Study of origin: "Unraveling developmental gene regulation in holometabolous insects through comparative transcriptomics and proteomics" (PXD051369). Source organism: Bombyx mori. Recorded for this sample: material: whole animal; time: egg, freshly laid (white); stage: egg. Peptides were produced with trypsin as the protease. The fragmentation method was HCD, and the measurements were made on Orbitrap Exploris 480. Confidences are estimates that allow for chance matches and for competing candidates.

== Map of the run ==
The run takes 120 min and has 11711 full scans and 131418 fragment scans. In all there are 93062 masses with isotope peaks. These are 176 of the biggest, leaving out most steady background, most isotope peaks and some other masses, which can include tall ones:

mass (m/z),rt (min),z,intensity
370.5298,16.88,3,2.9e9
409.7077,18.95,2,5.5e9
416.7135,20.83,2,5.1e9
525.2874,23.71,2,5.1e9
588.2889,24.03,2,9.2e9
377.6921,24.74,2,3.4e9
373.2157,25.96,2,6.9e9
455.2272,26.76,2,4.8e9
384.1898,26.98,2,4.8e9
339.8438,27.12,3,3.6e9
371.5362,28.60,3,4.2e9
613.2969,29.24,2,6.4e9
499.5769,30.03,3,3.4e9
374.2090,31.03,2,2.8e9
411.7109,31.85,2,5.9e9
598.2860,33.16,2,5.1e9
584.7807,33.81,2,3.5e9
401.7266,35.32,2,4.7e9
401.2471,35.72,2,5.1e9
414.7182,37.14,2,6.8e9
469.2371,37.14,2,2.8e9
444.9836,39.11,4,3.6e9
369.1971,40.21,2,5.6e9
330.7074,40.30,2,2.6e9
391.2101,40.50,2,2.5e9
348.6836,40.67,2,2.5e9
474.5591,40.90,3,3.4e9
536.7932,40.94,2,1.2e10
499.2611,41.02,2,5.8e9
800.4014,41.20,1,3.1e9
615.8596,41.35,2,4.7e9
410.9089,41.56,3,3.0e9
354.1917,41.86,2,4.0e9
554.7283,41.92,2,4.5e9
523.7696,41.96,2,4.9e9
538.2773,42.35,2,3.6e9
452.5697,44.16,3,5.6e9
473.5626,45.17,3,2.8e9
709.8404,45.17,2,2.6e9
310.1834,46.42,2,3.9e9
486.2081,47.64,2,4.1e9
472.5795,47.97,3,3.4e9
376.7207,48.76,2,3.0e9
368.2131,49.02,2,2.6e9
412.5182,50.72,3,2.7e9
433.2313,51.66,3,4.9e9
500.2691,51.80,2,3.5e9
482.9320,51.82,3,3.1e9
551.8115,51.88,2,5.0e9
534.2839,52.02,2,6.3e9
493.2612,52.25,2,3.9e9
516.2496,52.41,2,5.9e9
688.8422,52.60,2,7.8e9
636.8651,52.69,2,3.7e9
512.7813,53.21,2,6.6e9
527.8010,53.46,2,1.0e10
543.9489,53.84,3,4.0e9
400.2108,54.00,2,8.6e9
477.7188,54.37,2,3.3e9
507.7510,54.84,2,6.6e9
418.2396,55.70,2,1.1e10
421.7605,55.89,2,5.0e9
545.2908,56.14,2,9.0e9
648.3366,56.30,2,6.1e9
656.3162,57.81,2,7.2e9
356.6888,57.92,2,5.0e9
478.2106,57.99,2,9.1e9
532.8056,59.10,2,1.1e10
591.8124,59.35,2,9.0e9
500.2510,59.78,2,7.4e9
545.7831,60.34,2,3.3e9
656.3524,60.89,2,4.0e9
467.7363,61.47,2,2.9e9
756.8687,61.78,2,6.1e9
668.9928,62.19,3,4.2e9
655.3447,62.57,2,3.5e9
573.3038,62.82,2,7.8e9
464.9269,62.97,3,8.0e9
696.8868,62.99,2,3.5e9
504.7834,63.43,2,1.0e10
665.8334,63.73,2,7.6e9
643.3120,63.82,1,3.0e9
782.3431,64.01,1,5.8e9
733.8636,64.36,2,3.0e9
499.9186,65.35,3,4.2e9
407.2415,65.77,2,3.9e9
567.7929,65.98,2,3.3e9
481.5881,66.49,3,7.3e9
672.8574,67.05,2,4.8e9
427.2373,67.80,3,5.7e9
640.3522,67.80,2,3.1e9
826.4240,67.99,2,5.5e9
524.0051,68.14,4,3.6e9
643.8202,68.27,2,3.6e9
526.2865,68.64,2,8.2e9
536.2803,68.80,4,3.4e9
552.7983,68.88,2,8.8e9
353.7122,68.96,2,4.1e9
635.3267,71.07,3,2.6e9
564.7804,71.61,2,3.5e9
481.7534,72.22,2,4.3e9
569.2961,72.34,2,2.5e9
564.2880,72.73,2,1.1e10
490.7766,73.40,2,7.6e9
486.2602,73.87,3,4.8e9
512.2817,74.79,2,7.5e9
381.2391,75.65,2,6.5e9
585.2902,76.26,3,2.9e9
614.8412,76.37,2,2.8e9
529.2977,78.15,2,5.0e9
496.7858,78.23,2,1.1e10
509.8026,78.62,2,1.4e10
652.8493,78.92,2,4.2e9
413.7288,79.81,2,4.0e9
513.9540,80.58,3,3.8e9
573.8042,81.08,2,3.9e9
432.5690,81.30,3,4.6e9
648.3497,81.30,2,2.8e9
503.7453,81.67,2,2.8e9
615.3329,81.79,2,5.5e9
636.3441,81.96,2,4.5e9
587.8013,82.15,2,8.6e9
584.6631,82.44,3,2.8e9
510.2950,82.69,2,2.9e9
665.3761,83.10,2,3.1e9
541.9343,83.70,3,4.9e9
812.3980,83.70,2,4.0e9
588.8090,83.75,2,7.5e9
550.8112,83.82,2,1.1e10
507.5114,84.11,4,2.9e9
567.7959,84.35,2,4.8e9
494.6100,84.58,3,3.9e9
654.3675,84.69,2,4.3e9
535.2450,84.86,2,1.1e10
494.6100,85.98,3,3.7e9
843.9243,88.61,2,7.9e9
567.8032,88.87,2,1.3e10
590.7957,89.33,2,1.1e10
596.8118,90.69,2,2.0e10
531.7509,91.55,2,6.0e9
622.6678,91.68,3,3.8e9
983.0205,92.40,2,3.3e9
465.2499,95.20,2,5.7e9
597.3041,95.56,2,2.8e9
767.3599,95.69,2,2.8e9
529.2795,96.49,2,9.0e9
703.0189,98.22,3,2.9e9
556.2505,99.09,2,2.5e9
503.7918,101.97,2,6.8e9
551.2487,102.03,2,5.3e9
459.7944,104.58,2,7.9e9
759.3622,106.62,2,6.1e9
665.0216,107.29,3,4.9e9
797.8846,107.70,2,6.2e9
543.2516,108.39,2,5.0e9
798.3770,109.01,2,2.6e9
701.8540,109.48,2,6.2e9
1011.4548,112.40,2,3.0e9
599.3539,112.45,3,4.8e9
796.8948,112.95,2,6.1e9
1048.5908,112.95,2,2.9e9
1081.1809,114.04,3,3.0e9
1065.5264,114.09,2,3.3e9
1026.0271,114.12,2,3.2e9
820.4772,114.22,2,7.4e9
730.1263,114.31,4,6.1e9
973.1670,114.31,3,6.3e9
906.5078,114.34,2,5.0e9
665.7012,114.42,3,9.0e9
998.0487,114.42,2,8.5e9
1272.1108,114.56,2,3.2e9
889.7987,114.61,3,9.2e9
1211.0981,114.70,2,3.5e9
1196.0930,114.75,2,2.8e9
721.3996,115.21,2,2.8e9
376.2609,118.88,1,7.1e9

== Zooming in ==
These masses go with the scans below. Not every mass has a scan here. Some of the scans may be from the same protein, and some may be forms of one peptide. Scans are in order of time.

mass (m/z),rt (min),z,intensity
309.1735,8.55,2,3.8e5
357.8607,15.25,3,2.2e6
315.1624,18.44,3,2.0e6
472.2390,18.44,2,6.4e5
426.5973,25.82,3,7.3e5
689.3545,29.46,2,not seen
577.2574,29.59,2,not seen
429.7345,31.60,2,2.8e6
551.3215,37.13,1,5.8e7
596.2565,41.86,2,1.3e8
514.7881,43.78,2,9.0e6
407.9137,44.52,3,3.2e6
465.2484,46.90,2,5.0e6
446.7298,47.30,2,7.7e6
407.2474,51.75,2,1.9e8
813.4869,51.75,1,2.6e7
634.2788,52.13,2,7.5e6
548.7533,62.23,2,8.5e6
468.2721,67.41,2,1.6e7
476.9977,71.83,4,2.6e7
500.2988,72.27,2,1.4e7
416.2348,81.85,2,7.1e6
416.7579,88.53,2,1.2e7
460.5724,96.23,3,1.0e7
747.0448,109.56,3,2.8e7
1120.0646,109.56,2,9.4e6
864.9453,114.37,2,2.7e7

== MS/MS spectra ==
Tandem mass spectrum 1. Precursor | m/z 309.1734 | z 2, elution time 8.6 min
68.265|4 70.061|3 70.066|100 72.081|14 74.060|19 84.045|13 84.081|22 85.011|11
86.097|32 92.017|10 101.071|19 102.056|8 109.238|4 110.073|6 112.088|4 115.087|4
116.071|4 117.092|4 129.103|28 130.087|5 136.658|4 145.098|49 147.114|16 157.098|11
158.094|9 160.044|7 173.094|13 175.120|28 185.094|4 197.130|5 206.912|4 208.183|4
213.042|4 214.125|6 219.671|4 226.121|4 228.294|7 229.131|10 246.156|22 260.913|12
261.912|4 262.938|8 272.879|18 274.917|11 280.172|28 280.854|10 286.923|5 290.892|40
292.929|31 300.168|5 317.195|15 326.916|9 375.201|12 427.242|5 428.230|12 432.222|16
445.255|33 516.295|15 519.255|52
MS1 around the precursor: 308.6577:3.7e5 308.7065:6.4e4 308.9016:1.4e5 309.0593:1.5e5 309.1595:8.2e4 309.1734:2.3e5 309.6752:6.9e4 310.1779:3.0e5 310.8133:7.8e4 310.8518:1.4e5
Putative peptide: TAAGAAR
Est. probability: 98%
From: Uncharacterized protein (A0A8R2R608)
Annotation:
- y1, 175.120
- y2, 246.156
- y3, 317.195
- y5, 445.255
- y6, 516.295
- b2, 173.094
- y1-NH3, 158.094
- y2-NH3, 229.131
- y5-NH3, 428.230
- b3-H2O, 226.121
- a1, 74.060
- a2, 145.098
- prec-H2O++, 300.168
- immonium R-NH3, 112.088

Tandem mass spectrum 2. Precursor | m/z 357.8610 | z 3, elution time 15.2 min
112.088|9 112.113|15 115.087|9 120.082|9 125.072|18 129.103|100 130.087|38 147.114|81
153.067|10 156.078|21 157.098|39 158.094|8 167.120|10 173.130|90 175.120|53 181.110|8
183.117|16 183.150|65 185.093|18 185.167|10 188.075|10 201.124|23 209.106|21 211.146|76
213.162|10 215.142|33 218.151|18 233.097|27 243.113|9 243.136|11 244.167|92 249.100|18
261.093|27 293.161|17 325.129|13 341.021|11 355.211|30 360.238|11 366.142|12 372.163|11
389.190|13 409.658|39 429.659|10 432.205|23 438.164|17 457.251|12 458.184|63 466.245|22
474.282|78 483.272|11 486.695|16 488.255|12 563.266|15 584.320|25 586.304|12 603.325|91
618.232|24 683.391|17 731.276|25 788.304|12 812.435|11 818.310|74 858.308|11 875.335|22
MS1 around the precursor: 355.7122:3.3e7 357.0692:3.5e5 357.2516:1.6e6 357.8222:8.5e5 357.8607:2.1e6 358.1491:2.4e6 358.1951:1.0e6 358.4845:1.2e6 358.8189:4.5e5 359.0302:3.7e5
Putative peptide: KMEVTQHAK
Est. probability: 99%
From: Ribosomal protein L37A (RpL37A, Q5UAP9)
Annotation:
- y1, 147.114
- y2, 218.151
- y3, 355.211
- y4, 483.272
- y5, 584.320
- y6, 683.391
- y7, 812.435
- b3, 389.190
- b4, 488.255
- y1-H2O, 129.103
- y1-NH3, 130.087
- y2-NH3, 201.124
- y4-NH3, 466.245
- b3-NH3, 372.163

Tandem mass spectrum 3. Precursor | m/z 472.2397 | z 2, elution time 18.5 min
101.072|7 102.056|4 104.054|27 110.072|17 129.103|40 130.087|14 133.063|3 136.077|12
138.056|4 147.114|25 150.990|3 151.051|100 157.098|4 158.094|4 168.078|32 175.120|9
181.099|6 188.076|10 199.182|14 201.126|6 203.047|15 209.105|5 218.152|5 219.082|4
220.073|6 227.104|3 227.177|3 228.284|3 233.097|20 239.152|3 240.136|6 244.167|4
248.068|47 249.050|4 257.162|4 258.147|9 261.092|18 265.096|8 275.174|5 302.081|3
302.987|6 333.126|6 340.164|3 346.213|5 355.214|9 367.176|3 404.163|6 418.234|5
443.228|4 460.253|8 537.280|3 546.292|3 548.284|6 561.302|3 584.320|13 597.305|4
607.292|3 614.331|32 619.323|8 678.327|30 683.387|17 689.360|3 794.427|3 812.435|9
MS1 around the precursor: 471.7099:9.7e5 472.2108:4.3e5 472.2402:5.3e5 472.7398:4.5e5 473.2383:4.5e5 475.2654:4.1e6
Relative to scan 2, this peptide measures about 128.10 Da lighter. Recurring here: that scan's y1, y2, y3, y5, y6 and y7. Shifted by that mass: scan 2's b3 to 261.092 (b2 here).
Putative peptide: MEVTQHAK
Est. probability: 99%
From: Ribosomal protein L37A (RpL37A, Q5UAP9)
Annotation:
- y1, 147.114
- y2, 218.152
- y3, 355.214
- y5, 584.320
- y6, 683.387
- y7, 812.435
- b2, 261.092
- y1-H2O, 129.103
- y1-NH3, 130.087
- y2-NH3, 201.126
- y7-H2O, 794.427
- a2, 233.097
- int(TQH), 367.176
- immonium Q, 101.072
- immonium E, 102.056
- immonium M, 104.054
- immonium H, 110.072

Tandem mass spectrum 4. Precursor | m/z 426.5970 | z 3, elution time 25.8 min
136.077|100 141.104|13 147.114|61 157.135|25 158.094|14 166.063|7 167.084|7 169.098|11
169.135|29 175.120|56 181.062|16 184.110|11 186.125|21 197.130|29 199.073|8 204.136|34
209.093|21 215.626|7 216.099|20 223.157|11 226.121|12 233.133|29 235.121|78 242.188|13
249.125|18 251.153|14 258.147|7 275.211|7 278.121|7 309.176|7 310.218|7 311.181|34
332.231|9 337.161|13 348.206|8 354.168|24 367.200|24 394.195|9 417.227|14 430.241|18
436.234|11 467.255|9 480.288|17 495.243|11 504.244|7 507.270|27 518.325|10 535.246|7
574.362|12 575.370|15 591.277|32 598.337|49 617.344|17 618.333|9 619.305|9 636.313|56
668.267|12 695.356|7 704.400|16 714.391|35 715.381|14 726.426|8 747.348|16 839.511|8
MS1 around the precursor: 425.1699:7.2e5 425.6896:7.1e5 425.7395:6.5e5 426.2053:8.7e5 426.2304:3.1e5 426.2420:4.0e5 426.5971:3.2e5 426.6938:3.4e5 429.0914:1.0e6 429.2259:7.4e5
Putative peptide: NKPVIKPAPGTR
Est. probability: 90%
From: DnaJ-3 (100302617, C7AQZ1)
Annotation:
- y1, 175.120
- y4, 430.241
- y4++, 215.626
- y6, 598.337
- y7, 726.426
- y8, 839.511
- y10++, 518.325
- y1-NH3, 158.094
- b2-NH3, 226.121

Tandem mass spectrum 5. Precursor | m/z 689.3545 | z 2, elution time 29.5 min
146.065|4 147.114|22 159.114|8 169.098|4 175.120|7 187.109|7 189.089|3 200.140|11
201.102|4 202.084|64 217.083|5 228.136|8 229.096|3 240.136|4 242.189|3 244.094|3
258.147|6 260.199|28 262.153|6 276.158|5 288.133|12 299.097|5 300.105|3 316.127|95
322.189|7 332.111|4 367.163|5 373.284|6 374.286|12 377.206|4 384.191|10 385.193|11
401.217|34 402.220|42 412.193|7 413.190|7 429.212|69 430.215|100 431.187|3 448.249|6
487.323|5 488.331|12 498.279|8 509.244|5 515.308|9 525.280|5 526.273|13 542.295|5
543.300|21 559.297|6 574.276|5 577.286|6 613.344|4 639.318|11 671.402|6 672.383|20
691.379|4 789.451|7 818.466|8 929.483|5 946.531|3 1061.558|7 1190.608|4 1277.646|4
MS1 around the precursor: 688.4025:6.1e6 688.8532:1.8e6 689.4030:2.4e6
Putative peptide: VSEDQKLEATEK as its M+1 isotope
Est. probability: 99%
From: DnaJ-10 (100302622, H6VTQ0)
Annotation:
- y1, 147.114
- y2, 276.158
- y3, 377.206
- y4, 448.249
- y5, 577.286
- y7, 818.466
- y8, 946.531
- y9, 1061.558
- y10, 1190.608
- y11, 1277.646
- y11++, 639.318
- b2, 187.109
- b4, 431.187
- y2-H2O, 258.147
- b2-H2O, 169.098
- a2, 159.114

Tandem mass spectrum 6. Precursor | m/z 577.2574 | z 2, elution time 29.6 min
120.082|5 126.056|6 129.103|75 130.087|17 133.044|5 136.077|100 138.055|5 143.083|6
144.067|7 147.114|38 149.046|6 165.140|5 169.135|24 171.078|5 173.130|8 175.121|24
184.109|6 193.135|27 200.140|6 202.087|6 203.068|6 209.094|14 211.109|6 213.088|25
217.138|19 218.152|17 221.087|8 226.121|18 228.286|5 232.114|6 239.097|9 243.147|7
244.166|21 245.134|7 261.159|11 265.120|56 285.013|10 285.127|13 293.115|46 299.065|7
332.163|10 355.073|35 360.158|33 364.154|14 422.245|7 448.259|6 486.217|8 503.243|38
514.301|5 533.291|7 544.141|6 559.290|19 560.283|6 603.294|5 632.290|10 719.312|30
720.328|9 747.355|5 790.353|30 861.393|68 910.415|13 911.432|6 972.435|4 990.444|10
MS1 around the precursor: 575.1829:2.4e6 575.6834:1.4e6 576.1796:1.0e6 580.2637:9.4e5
Putative peptide: YEAASEPC(+57.02)AR
Est. probability: 90%
From: Vacuolar protein sorting-associated protein 45 (A0A8R2R323)
Annotation:
- y1, 175.121
- y4, 503.243
- y5, 632.290
- y6, 719.312
- y6++, 360.158
- y7, 790.353
- y8, 861.393
- y9, 990.444
- b2, 293.115
- b3, 364.154
- y4-NH3, 486.217
- y9-H2O, 972.435
- a2, 265.120
- int(AA), 143.083
- immonium C(cam), 133.044
- immonium Y, 136.077

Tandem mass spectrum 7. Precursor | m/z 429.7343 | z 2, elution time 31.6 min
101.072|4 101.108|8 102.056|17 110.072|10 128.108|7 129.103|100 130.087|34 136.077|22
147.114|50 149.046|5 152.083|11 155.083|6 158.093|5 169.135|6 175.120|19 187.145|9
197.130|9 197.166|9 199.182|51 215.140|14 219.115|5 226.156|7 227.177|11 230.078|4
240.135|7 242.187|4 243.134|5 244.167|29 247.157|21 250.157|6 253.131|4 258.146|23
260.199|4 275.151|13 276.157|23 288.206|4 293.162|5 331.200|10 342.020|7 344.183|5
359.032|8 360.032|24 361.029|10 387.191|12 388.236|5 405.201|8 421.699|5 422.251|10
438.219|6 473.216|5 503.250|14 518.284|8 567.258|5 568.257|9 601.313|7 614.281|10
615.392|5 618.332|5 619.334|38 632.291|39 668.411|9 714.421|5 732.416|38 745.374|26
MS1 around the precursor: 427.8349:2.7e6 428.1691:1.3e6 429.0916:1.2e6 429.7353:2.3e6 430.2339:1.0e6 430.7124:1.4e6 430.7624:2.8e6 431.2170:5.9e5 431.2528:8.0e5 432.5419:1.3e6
Putative peptide: ILEGDSPK
Est. probability: 99%
From: piRNA biogenesis protein EXD1 (EXD1, H9IUR0)
Annotation:
- y1, 147.114
- y2, 244.167
- y3, 331.200
- y5, 503.250
- y6, 632.291
- y7, 745.374
- b2, 227.177
- y1-H2O, 129.103
- y1-NH3, 130.087
- y2-H2O, 226.156
- y6-H2O, 614.281
- a2, 199.182
- immonium K, 101.108
- immonium E, 102.056

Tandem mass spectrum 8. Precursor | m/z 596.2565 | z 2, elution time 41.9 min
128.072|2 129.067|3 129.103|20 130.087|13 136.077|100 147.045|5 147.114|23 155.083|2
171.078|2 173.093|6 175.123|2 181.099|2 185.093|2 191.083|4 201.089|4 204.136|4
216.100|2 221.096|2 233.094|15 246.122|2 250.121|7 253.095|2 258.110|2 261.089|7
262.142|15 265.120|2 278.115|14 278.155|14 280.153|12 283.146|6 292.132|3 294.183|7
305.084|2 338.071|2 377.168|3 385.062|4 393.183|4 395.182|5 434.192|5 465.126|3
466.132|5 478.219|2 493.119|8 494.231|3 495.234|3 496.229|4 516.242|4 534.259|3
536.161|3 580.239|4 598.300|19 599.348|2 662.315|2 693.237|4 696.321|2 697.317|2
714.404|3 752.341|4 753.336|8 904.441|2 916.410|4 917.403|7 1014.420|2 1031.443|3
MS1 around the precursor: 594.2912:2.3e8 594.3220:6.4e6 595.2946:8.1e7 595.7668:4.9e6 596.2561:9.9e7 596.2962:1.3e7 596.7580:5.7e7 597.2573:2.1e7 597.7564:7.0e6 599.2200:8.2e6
Putative peptide: unknown

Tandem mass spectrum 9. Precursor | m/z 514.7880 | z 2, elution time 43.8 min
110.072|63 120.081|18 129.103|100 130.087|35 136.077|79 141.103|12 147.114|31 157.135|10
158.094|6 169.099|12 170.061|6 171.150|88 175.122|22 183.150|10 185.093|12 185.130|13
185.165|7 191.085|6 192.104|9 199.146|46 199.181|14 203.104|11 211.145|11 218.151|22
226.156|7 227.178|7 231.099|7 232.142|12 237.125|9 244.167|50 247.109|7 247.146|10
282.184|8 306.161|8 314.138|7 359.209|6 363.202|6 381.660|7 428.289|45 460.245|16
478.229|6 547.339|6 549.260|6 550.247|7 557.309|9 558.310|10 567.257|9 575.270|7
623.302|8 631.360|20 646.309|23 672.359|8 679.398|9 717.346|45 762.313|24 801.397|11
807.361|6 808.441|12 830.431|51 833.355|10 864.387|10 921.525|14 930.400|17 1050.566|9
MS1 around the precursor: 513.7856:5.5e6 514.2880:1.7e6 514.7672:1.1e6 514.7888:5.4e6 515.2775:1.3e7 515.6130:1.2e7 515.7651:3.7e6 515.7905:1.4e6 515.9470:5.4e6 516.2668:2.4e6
Putative peptide: VVIAADSEPK
Est. probability: 99%
From: ATPase N2B (A0A8R2R6V7)
Annotation:
- y1, 147.114
- y2, 244.167
- y4, 460.245
- y5, 575.270
- y6, 646.309
- y7, 717.346
- y8, 830.431
- b2, 199.146
- y1-H2O, 129.103
- y1-NH3, 130.087
- y2-H2O, 226.156
- a2, 171.150
- int(SEP), 314.138
Likely also present: KYTTELENHPLAK [z=3] - y2 218.151, y4 428.289, y6 679.398, y7 808.441, y8 921.525, y9 1050.566

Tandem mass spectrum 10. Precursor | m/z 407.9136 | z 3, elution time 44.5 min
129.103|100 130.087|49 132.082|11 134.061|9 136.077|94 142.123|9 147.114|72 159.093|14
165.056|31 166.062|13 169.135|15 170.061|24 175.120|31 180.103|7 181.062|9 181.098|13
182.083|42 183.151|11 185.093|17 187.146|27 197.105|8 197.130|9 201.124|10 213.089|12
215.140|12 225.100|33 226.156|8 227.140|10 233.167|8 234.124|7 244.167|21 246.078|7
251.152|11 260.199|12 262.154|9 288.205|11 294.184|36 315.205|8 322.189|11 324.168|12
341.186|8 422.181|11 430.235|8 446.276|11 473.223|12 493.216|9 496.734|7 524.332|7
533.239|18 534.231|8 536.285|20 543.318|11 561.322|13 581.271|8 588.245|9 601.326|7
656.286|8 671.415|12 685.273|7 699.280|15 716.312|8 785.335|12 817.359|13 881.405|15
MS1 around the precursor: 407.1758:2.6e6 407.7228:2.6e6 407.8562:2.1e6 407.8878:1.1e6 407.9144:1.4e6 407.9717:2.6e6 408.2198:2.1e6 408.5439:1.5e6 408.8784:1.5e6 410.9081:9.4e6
Putative peptide: KPDPIKIDAPK
Est. probability: 99%
From: ATPase N2B (A0A8R2R6V7)
Annotation:
- y1, 147.114
- y2, 244.167
- y3, 315.205
- y4, 430.235
- y5, 543.318
- y6, 671.415
- b2, 226.156
- b3, 341.186
- y1-H2O, 129.103
- y1-NH3, 130.087
- y2-NH3, 227.140

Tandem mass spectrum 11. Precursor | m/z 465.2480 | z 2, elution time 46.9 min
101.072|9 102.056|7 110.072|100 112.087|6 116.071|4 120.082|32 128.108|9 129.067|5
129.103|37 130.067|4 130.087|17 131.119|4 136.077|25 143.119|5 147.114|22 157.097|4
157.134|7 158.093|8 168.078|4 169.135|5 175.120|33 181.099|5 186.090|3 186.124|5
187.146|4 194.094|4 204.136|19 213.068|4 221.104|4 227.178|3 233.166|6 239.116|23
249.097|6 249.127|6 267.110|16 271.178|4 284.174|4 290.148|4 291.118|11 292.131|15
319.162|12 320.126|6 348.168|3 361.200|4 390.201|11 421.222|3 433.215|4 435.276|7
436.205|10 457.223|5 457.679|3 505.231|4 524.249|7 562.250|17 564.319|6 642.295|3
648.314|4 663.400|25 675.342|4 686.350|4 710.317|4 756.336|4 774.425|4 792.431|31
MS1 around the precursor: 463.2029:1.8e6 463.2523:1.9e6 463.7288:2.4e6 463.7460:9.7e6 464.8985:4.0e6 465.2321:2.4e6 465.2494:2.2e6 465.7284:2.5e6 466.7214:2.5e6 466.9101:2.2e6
Putative peptide: HEVEFIR
Est. probability: 99%
From: Myrosinase 1-like (A0A8R2R196)
Annotation:
- y1, 175.120
- y3, 435.276
- y4, 564.319
- y6, 792.431
- b2, 267.110
- b5, 642.295
- y1-NH3, 158.093
- y2-NH3, 271.178
- y6-H2O, 774.425
- b2-H2O, 249.097
- b3-H2O, 348.168
- a2, 239.116
- int(EVEF), 505.231
- immonium E, 102.056
- immonium H, 110.072
- immonium R-NH3, 112.087
- immonium F, 120.082

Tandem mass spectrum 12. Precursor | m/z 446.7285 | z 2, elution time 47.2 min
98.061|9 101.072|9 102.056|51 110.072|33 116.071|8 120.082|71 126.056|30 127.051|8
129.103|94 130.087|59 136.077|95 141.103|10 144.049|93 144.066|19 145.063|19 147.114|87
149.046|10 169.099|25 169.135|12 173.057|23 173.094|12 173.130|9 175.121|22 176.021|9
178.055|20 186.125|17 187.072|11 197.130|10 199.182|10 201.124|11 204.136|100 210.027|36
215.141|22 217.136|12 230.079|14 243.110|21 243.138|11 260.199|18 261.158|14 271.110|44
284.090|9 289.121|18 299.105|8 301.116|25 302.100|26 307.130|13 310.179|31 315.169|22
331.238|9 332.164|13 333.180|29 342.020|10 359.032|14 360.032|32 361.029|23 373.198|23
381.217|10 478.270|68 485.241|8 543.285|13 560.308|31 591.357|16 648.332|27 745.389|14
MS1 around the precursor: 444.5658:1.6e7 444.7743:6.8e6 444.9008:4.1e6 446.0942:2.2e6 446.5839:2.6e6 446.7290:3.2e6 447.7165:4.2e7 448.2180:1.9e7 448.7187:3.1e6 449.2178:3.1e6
Putative peptide: DGEIPAYK
Est. probability: 99%
From: DnaJ-10 (100302622, H6VTQ0)
Annotation:
- y1, 147.114
- y2, 310.179
- y3, 381.217
- y4, 478.270
- y5, 591.357
- b2, 173.057
- b3, 302.100
- y1-H2O, 129.103
- y1-NH3, 130.087
- b3-H2O, 284.090
- a2, 145.063
- int(PAY), 332.164
- immonium E, 102.056
- immonium Y, 136.077

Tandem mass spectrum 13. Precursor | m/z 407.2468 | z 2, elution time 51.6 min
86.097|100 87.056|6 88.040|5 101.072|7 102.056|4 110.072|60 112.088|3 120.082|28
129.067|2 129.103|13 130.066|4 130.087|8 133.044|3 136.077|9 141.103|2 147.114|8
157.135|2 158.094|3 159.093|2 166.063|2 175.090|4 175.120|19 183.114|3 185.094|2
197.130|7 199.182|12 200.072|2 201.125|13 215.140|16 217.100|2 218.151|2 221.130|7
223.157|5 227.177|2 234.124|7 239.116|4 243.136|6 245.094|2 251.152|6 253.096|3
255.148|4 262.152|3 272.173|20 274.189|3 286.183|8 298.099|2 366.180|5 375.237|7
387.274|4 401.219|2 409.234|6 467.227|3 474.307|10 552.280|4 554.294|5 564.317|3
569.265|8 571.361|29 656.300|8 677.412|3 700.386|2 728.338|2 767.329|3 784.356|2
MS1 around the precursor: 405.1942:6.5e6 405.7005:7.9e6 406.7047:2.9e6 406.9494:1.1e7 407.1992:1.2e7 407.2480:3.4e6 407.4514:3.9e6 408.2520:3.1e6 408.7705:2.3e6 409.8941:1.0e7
Putative peptide: IEPSLVR
Est. probability: 99%
From: trypsin (A0A8R2QYS1)
Annotation:
- y1, 175.120
- y2, 274.189
- y3, 387.274
- y4, 474.307
- y5, 571.361
- y5++, 286.183
- b2, 243.136
- y1-NH3, 158.094
- a2, 215.140
- immonium L/I, 86.097
- immonium E, 102.056
- immonium R-NH3, 112.088

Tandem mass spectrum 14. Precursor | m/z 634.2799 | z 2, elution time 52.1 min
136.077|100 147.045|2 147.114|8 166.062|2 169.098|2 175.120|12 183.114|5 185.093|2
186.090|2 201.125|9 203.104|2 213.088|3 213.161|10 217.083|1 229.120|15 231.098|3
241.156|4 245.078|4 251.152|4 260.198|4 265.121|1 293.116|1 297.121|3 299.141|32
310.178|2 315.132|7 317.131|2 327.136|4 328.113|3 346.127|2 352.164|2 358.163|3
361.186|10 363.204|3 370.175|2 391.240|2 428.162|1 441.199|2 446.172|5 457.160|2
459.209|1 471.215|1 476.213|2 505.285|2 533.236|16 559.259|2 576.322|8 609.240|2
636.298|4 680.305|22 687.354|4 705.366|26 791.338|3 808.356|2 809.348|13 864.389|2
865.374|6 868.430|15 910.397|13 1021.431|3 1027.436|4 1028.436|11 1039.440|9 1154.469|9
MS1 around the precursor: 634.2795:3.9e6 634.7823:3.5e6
Putative peptide: LDETEFGDADR
Est. probability: 99%
From: ATPase N2B (A0A8R2R6V7)
Annotation:
- y1, 175.120
- y3, 361.186
- y4, 476.213
- y5, 533.236
- y6, 680.305
- y7, 809.348
- y8, 910.397
- y9, 1039.440
- y10, 1154.469
- b2, 229.120
- b3, 358.163
- b4, 459.209
- y7-H2O, 791.338
- y9-H2O, 1021.431
- b4-H2O, 441.199
- a2, 201.125
- int(DET), 346.127

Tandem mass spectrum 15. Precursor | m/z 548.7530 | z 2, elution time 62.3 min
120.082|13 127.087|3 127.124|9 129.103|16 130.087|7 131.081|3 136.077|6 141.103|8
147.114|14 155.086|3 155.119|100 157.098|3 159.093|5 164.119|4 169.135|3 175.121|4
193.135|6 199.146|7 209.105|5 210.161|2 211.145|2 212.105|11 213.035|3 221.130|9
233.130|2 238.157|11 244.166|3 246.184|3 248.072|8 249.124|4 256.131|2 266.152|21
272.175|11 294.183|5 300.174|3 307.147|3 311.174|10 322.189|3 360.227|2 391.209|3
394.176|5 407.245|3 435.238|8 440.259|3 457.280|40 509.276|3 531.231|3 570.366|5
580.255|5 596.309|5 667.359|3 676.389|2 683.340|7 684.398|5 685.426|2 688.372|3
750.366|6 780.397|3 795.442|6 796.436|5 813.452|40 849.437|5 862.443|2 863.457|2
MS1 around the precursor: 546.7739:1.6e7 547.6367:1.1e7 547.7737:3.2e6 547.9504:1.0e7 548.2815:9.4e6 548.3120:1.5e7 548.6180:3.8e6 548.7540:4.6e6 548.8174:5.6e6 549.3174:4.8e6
Putative peptide: SC(+57.02)VGIWSC(+57.02)K
Est. probability: 90%
From: Ribosomal protein L37A (RpL37A, Q5UAP9)
Annotation:
- y1, 147.114
- y2, 307.147
- y3, 394.176
- y4, 580.255
- y6, 750.366
- y7, 849.437
- b2, 248.072
- y1-H2O, 129.103
- y1-NH3, 130.087
- immonium W, 159.093

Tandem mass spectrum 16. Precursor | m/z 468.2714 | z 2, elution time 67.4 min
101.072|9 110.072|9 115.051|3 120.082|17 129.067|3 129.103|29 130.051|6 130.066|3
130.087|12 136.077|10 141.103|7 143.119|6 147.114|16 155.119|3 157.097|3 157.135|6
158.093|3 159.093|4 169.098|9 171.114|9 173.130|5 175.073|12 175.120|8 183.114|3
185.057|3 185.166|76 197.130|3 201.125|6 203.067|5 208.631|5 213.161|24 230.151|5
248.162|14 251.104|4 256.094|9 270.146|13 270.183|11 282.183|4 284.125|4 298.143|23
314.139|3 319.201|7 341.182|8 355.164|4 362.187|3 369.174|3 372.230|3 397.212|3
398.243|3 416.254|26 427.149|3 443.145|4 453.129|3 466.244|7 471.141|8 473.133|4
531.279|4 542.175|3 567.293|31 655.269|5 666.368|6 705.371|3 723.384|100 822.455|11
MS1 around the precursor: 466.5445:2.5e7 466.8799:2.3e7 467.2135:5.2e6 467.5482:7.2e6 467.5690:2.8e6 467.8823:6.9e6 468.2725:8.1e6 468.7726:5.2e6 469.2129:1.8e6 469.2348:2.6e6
Putative peptide: LVGVTSFGR
Est. probability: 99%
From: trypsin (A0A8R2QYS1)
Annotation:
- y1, 175.120
- y4, 466.244
- y5, 567.293
- y6, 666.368
- y7, 723.384
- y8, 822.455
- b2, 213.161
- b3, 270.183
- y1-NH3, 158.093
- y3-NH3, 362.187
- y7-H2O, 705.371
- a2, 185.166
- int(VG-CO), 129.103
- int(VG), 157.097
- int(VT-CO), 173.130
- int(VT-H2O), 183.114
- int(VT), 201.125
- immonium F, 120.082

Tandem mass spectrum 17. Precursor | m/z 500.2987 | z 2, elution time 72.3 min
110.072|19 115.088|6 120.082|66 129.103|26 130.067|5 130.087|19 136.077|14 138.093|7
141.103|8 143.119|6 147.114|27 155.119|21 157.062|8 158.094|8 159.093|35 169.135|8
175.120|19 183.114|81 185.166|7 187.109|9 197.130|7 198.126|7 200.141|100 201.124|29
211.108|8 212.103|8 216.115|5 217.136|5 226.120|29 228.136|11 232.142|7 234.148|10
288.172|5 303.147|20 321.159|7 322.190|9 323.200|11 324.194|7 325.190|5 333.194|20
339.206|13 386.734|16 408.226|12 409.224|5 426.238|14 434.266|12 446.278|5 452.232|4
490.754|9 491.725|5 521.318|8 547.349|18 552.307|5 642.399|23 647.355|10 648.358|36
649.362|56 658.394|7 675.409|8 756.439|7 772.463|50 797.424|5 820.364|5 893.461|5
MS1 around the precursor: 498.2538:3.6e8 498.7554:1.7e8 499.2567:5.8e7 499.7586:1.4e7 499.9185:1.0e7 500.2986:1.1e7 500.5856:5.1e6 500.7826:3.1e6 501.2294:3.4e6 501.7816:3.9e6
Putative peptide: NLPQLSISK
Est. probability: 99%
From: ATPase N2B (A0A8R2R6V7)
Annotation:
- y1, 147.114
- y2, 234.148
- y4, 434.266
- y5, 547.349
- y6, 675.409
- y7, 772.463
- y7++, 386.734
- b2, 228.136
- b3, 325.190
- y1-H2O, 129.103
- y1-NH3, 130.087
- b2-NH3, 211.108
- a2, 200.141
- int(LPQ), 339.206
- int(PQLS), 426.238

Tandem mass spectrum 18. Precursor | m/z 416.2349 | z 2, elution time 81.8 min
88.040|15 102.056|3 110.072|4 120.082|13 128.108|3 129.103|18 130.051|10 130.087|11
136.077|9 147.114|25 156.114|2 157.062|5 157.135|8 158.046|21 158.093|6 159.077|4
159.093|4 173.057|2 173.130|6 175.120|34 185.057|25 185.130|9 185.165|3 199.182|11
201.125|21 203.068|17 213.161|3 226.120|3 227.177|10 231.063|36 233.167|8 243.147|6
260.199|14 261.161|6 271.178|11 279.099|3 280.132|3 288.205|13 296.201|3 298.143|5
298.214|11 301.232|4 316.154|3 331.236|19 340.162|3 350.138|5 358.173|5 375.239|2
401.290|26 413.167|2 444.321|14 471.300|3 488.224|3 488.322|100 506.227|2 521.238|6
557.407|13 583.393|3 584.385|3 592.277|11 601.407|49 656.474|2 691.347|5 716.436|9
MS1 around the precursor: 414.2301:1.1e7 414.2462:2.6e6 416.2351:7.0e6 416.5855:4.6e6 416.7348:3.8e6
Putative peptide: DDLLISR
Est. probability: 90%
Runners-up: DDLLSIR 5%
Two adjacent residues could be the other way round.
From: Uncharacterized protein (A0A8R1WGU7)
Annotation for the first candidate:
- y1, 175.120
- y3, 375.239
- y4, 488.322
- y5, 601.407
- y6, 716.436
- b2, 231.063
- y1-NH3, 158.093
- y4-NH3, 471.300
- y5-H2O, 583.393
- y5-NH3, 584.385
- a1, 88.040
- a2, 203.068
- a3, 316.154
Likely also present: NKDYAVLIALK [z=3] - y1 147.114, b2 243.147, y2 260.199, y3 331.236, b3 358.173, y4 444.321, b4 521.238, y5 557.407, b5 592.277, y6 656.474, b6 691.347

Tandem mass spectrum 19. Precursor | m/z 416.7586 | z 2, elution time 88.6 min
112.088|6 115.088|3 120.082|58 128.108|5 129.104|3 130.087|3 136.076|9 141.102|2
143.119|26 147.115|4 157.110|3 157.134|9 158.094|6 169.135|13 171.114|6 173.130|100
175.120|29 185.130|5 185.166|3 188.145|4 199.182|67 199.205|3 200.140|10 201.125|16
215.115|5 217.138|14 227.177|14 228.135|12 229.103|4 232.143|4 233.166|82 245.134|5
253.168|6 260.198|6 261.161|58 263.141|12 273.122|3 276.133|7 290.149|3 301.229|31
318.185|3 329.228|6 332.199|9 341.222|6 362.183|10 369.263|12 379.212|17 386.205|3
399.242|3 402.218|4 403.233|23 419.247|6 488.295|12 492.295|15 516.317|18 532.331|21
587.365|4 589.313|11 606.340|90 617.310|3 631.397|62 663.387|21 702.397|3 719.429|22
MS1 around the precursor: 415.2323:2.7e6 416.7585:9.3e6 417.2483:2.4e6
Putative peptide: IINIFGR
Est. probability: 98%
From: ATPase N2B (A0A8R2R6V7)
Annotation:
- y1, 175.120
- y2, 232.143
- y3, 379.212
- y4, 492.295
- y5, 606.340
- y6, 719.429
- b2, 227.177
- b3, 341.222
- y1-H2O, 157.110
- y1-NH3, 158.094
- y2-NH3, 215.115
- y3-NH3, 362.183
- y5-NH3, 589.313
- y6-NH3, 702.397
- a2, 199.182
- int(IFG), 318.185
- immonium R-NH3, 112.088
- immonium F, 120.082

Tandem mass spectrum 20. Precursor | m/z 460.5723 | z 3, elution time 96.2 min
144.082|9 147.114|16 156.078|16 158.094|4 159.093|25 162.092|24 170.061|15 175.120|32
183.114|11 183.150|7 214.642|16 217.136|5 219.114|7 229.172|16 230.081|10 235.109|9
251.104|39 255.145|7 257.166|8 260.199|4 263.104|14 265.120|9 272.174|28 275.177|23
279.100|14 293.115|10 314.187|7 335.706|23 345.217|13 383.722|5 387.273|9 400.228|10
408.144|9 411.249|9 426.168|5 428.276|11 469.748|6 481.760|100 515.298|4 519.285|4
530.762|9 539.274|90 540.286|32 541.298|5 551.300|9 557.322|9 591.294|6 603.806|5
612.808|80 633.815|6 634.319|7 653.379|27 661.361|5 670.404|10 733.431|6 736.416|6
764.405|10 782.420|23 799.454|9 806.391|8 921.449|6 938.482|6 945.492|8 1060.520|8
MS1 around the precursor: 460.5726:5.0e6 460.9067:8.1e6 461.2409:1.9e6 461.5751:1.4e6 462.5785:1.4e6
Putative peptide: no reliable match

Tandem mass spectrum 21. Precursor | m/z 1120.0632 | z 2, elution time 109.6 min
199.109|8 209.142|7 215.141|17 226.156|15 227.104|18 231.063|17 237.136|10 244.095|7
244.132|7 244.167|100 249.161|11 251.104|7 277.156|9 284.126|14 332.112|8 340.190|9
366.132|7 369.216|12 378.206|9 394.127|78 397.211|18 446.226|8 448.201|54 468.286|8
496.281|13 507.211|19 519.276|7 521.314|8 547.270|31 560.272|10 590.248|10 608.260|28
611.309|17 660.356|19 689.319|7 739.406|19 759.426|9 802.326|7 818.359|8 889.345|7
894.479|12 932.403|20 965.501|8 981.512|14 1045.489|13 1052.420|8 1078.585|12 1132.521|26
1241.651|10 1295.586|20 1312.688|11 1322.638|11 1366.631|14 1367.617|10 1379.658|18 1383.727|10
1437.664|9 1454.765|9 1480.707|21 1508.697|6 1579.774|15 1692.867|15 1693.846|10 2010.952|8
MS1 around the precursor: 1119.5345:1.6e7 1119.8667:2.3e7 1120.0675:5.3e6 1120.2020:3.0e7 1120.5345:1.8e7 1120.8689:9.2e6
Putative peptide: YFHVIVTGPEDSPFEGGLFK
Est. probability: 90%
From: Ubiquitin conjugating enzyme E2 (732928, Q1HQ36)
Annotation:
- y5, 521.314
- y8, 894.479
- y9, 981.512
- y12, 1322.638
- y13, 1379.658
- y14, 1480.707
- y15, 1579.774
- y16, 1692.867
- b3, 448.201
- b4, 547.270
- b5, 660.356
- b6, 759.426
- y2-NH3, 277.156
- a4, 519.276
- int(EGG), 244.095
- int(GPE), 284.126
- int(EDS), 332.112
Likely also present: DDYLTPEGLVDKPELYAAAYSLNEENSDPK [z=3] - b2 231.063, y2 244.167, b3 394.127, y4 446.226, b4 507.211, y5 560.272, b5 608.260, y6 689.319, y7 818.359, y8 932.403, y9 1045.489, y10 1132.521, y11 1295.586, y12 1366.631, y13 1437.664, y14 1508.697, y18 2010.952

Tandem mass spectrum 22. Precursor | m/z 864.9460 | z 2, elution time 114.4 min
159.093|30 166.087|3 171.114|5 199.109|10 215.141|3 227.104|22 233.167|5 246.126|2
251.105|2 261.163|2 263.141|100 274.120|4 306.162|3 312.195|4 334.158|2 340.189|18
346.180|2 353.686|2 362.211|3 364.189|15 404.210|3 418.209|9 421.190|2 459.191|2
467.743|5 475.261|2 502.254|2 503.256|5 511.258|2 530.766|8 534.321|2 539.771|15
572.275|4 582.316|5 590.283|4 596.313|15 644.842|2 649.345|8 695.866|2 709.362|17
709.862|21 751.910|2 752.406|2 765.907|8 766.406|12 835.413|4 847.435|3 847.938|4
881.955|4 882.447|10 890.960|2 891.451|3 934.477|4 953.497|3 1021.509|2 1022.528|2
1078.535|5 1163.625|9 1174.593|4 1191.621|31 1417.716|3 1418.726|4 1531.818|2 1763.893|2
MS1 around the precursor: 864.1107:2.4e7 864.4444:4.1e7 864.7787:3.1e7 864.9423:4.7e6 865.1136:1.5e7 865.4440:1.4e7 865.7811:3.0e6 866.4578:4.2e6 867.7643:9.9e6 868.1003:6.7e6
Putative peptide: no reliable match

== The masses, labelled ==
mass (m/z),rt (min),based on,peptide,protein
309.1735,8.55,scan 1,TAAGAAR,Uncharacterized protein (A0A8R2R608)
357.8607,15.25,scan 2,KMEVTQHAK,RpL37A
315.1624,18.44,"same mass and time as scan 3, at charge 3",MEVTQHAK,RpL37A
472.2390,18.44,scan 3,MEVTQHAK,RpL37A
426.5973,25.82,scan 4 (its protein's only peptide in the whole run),NKPVIKPAPGTR,DnaJ-3 (C7AQZ1) (rests on one peptide)
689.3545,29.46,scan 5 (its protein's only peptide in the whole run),VSEDQKLEATEK as its M+1 isotope,DnaJ-10 (H6VTQ0) (rests on one peptide)
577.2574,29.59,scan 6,YEAASEPC(+57.02)AR,Vacuolar protein sorting-associated protein 45 (A0A8R2R323)
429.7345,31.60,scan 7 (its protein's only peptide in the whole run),ILEGDSPK,EXD1 (rests on one peptide)
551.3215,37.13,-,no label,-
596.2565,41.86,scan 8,no label,-
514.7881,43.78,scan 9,VVIAADSEPK,ATPase N2B (A0A8R2R6V7)
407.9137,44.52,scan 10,KPDPIKIDAPK,ATPase N2B (A0A8R2R6V7)
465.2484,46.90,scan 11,HEVEFIR,Myrosinase 1-like (A0A8R2R196)
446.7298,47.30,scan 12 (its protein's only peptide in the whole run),DGEIPAYK,DnaJ-10 (H6VTQ0) (rests on one peptide)
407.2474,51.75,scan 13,IEPSLVR,trypsin (A0A8R2QYS1)
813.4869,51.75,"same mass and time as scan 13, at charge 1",IEPSLVR,trypsin (A0A8R2QYS1)
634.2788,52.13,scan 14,LDETEFGDADR,ATPase N2B (A0A8R2R6V7)
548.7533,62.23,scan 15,SC(+57.02)VGIWSC(+57.02)K,RpL37A
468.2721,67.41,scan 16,LVGVTSFGR,trypsin (A0A8R2QYS1)
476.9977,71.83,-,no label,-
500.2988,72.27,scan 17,NLPQLSISK,ATPase N2B (A0A8R2R6V7)
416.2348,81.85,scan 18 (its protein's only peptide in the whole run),DDLLISR,Uncharacterized protein (A0A8R1WGU7) (rests on one peptide)
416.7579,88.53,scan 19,IINIFGR,ATPase N2B (A0A8R2R6V7)
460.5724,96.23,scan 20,no label,-
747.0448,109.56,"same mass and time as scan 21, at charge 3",YFHVIVTGPEDSPFEGGLFK,Ubiquitin conjugating enzyme E2 (Q1HQ36)
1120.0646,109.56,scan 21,YFHVIVTGPEDSPFEGGLFK,Ubiquitin conjugating enzyme E2 (Q1HQ36)
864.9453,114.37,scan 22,no label,-

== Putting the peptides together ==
- Scans 2, 3 and 15: 3 peptides of Ribosomal protein L37A (RpL37A, Q5UAP9). These scans cover residues 28-36 and 50-58 of its 90 residues.
- Scans 5 and 12: 2 peptides of DnaJ-10 (100302622, H6VTQ0). These scans cover residues 47-58 and 169-176 of its 269 residues.
- Scans 9, 10, 14, 17 and 19: 5 peptides of ATPase N2B (A0A8R2R6V7). These scans cover residues 102-112, 312-318, 361-369, 391-400 and 405-415 of its 468 residues.
- Scans 13 and 16: 2 peptides of trypsin (A0A8R2QYS1). These scans cover residues 166-172 and 320-328 of its 357 residues.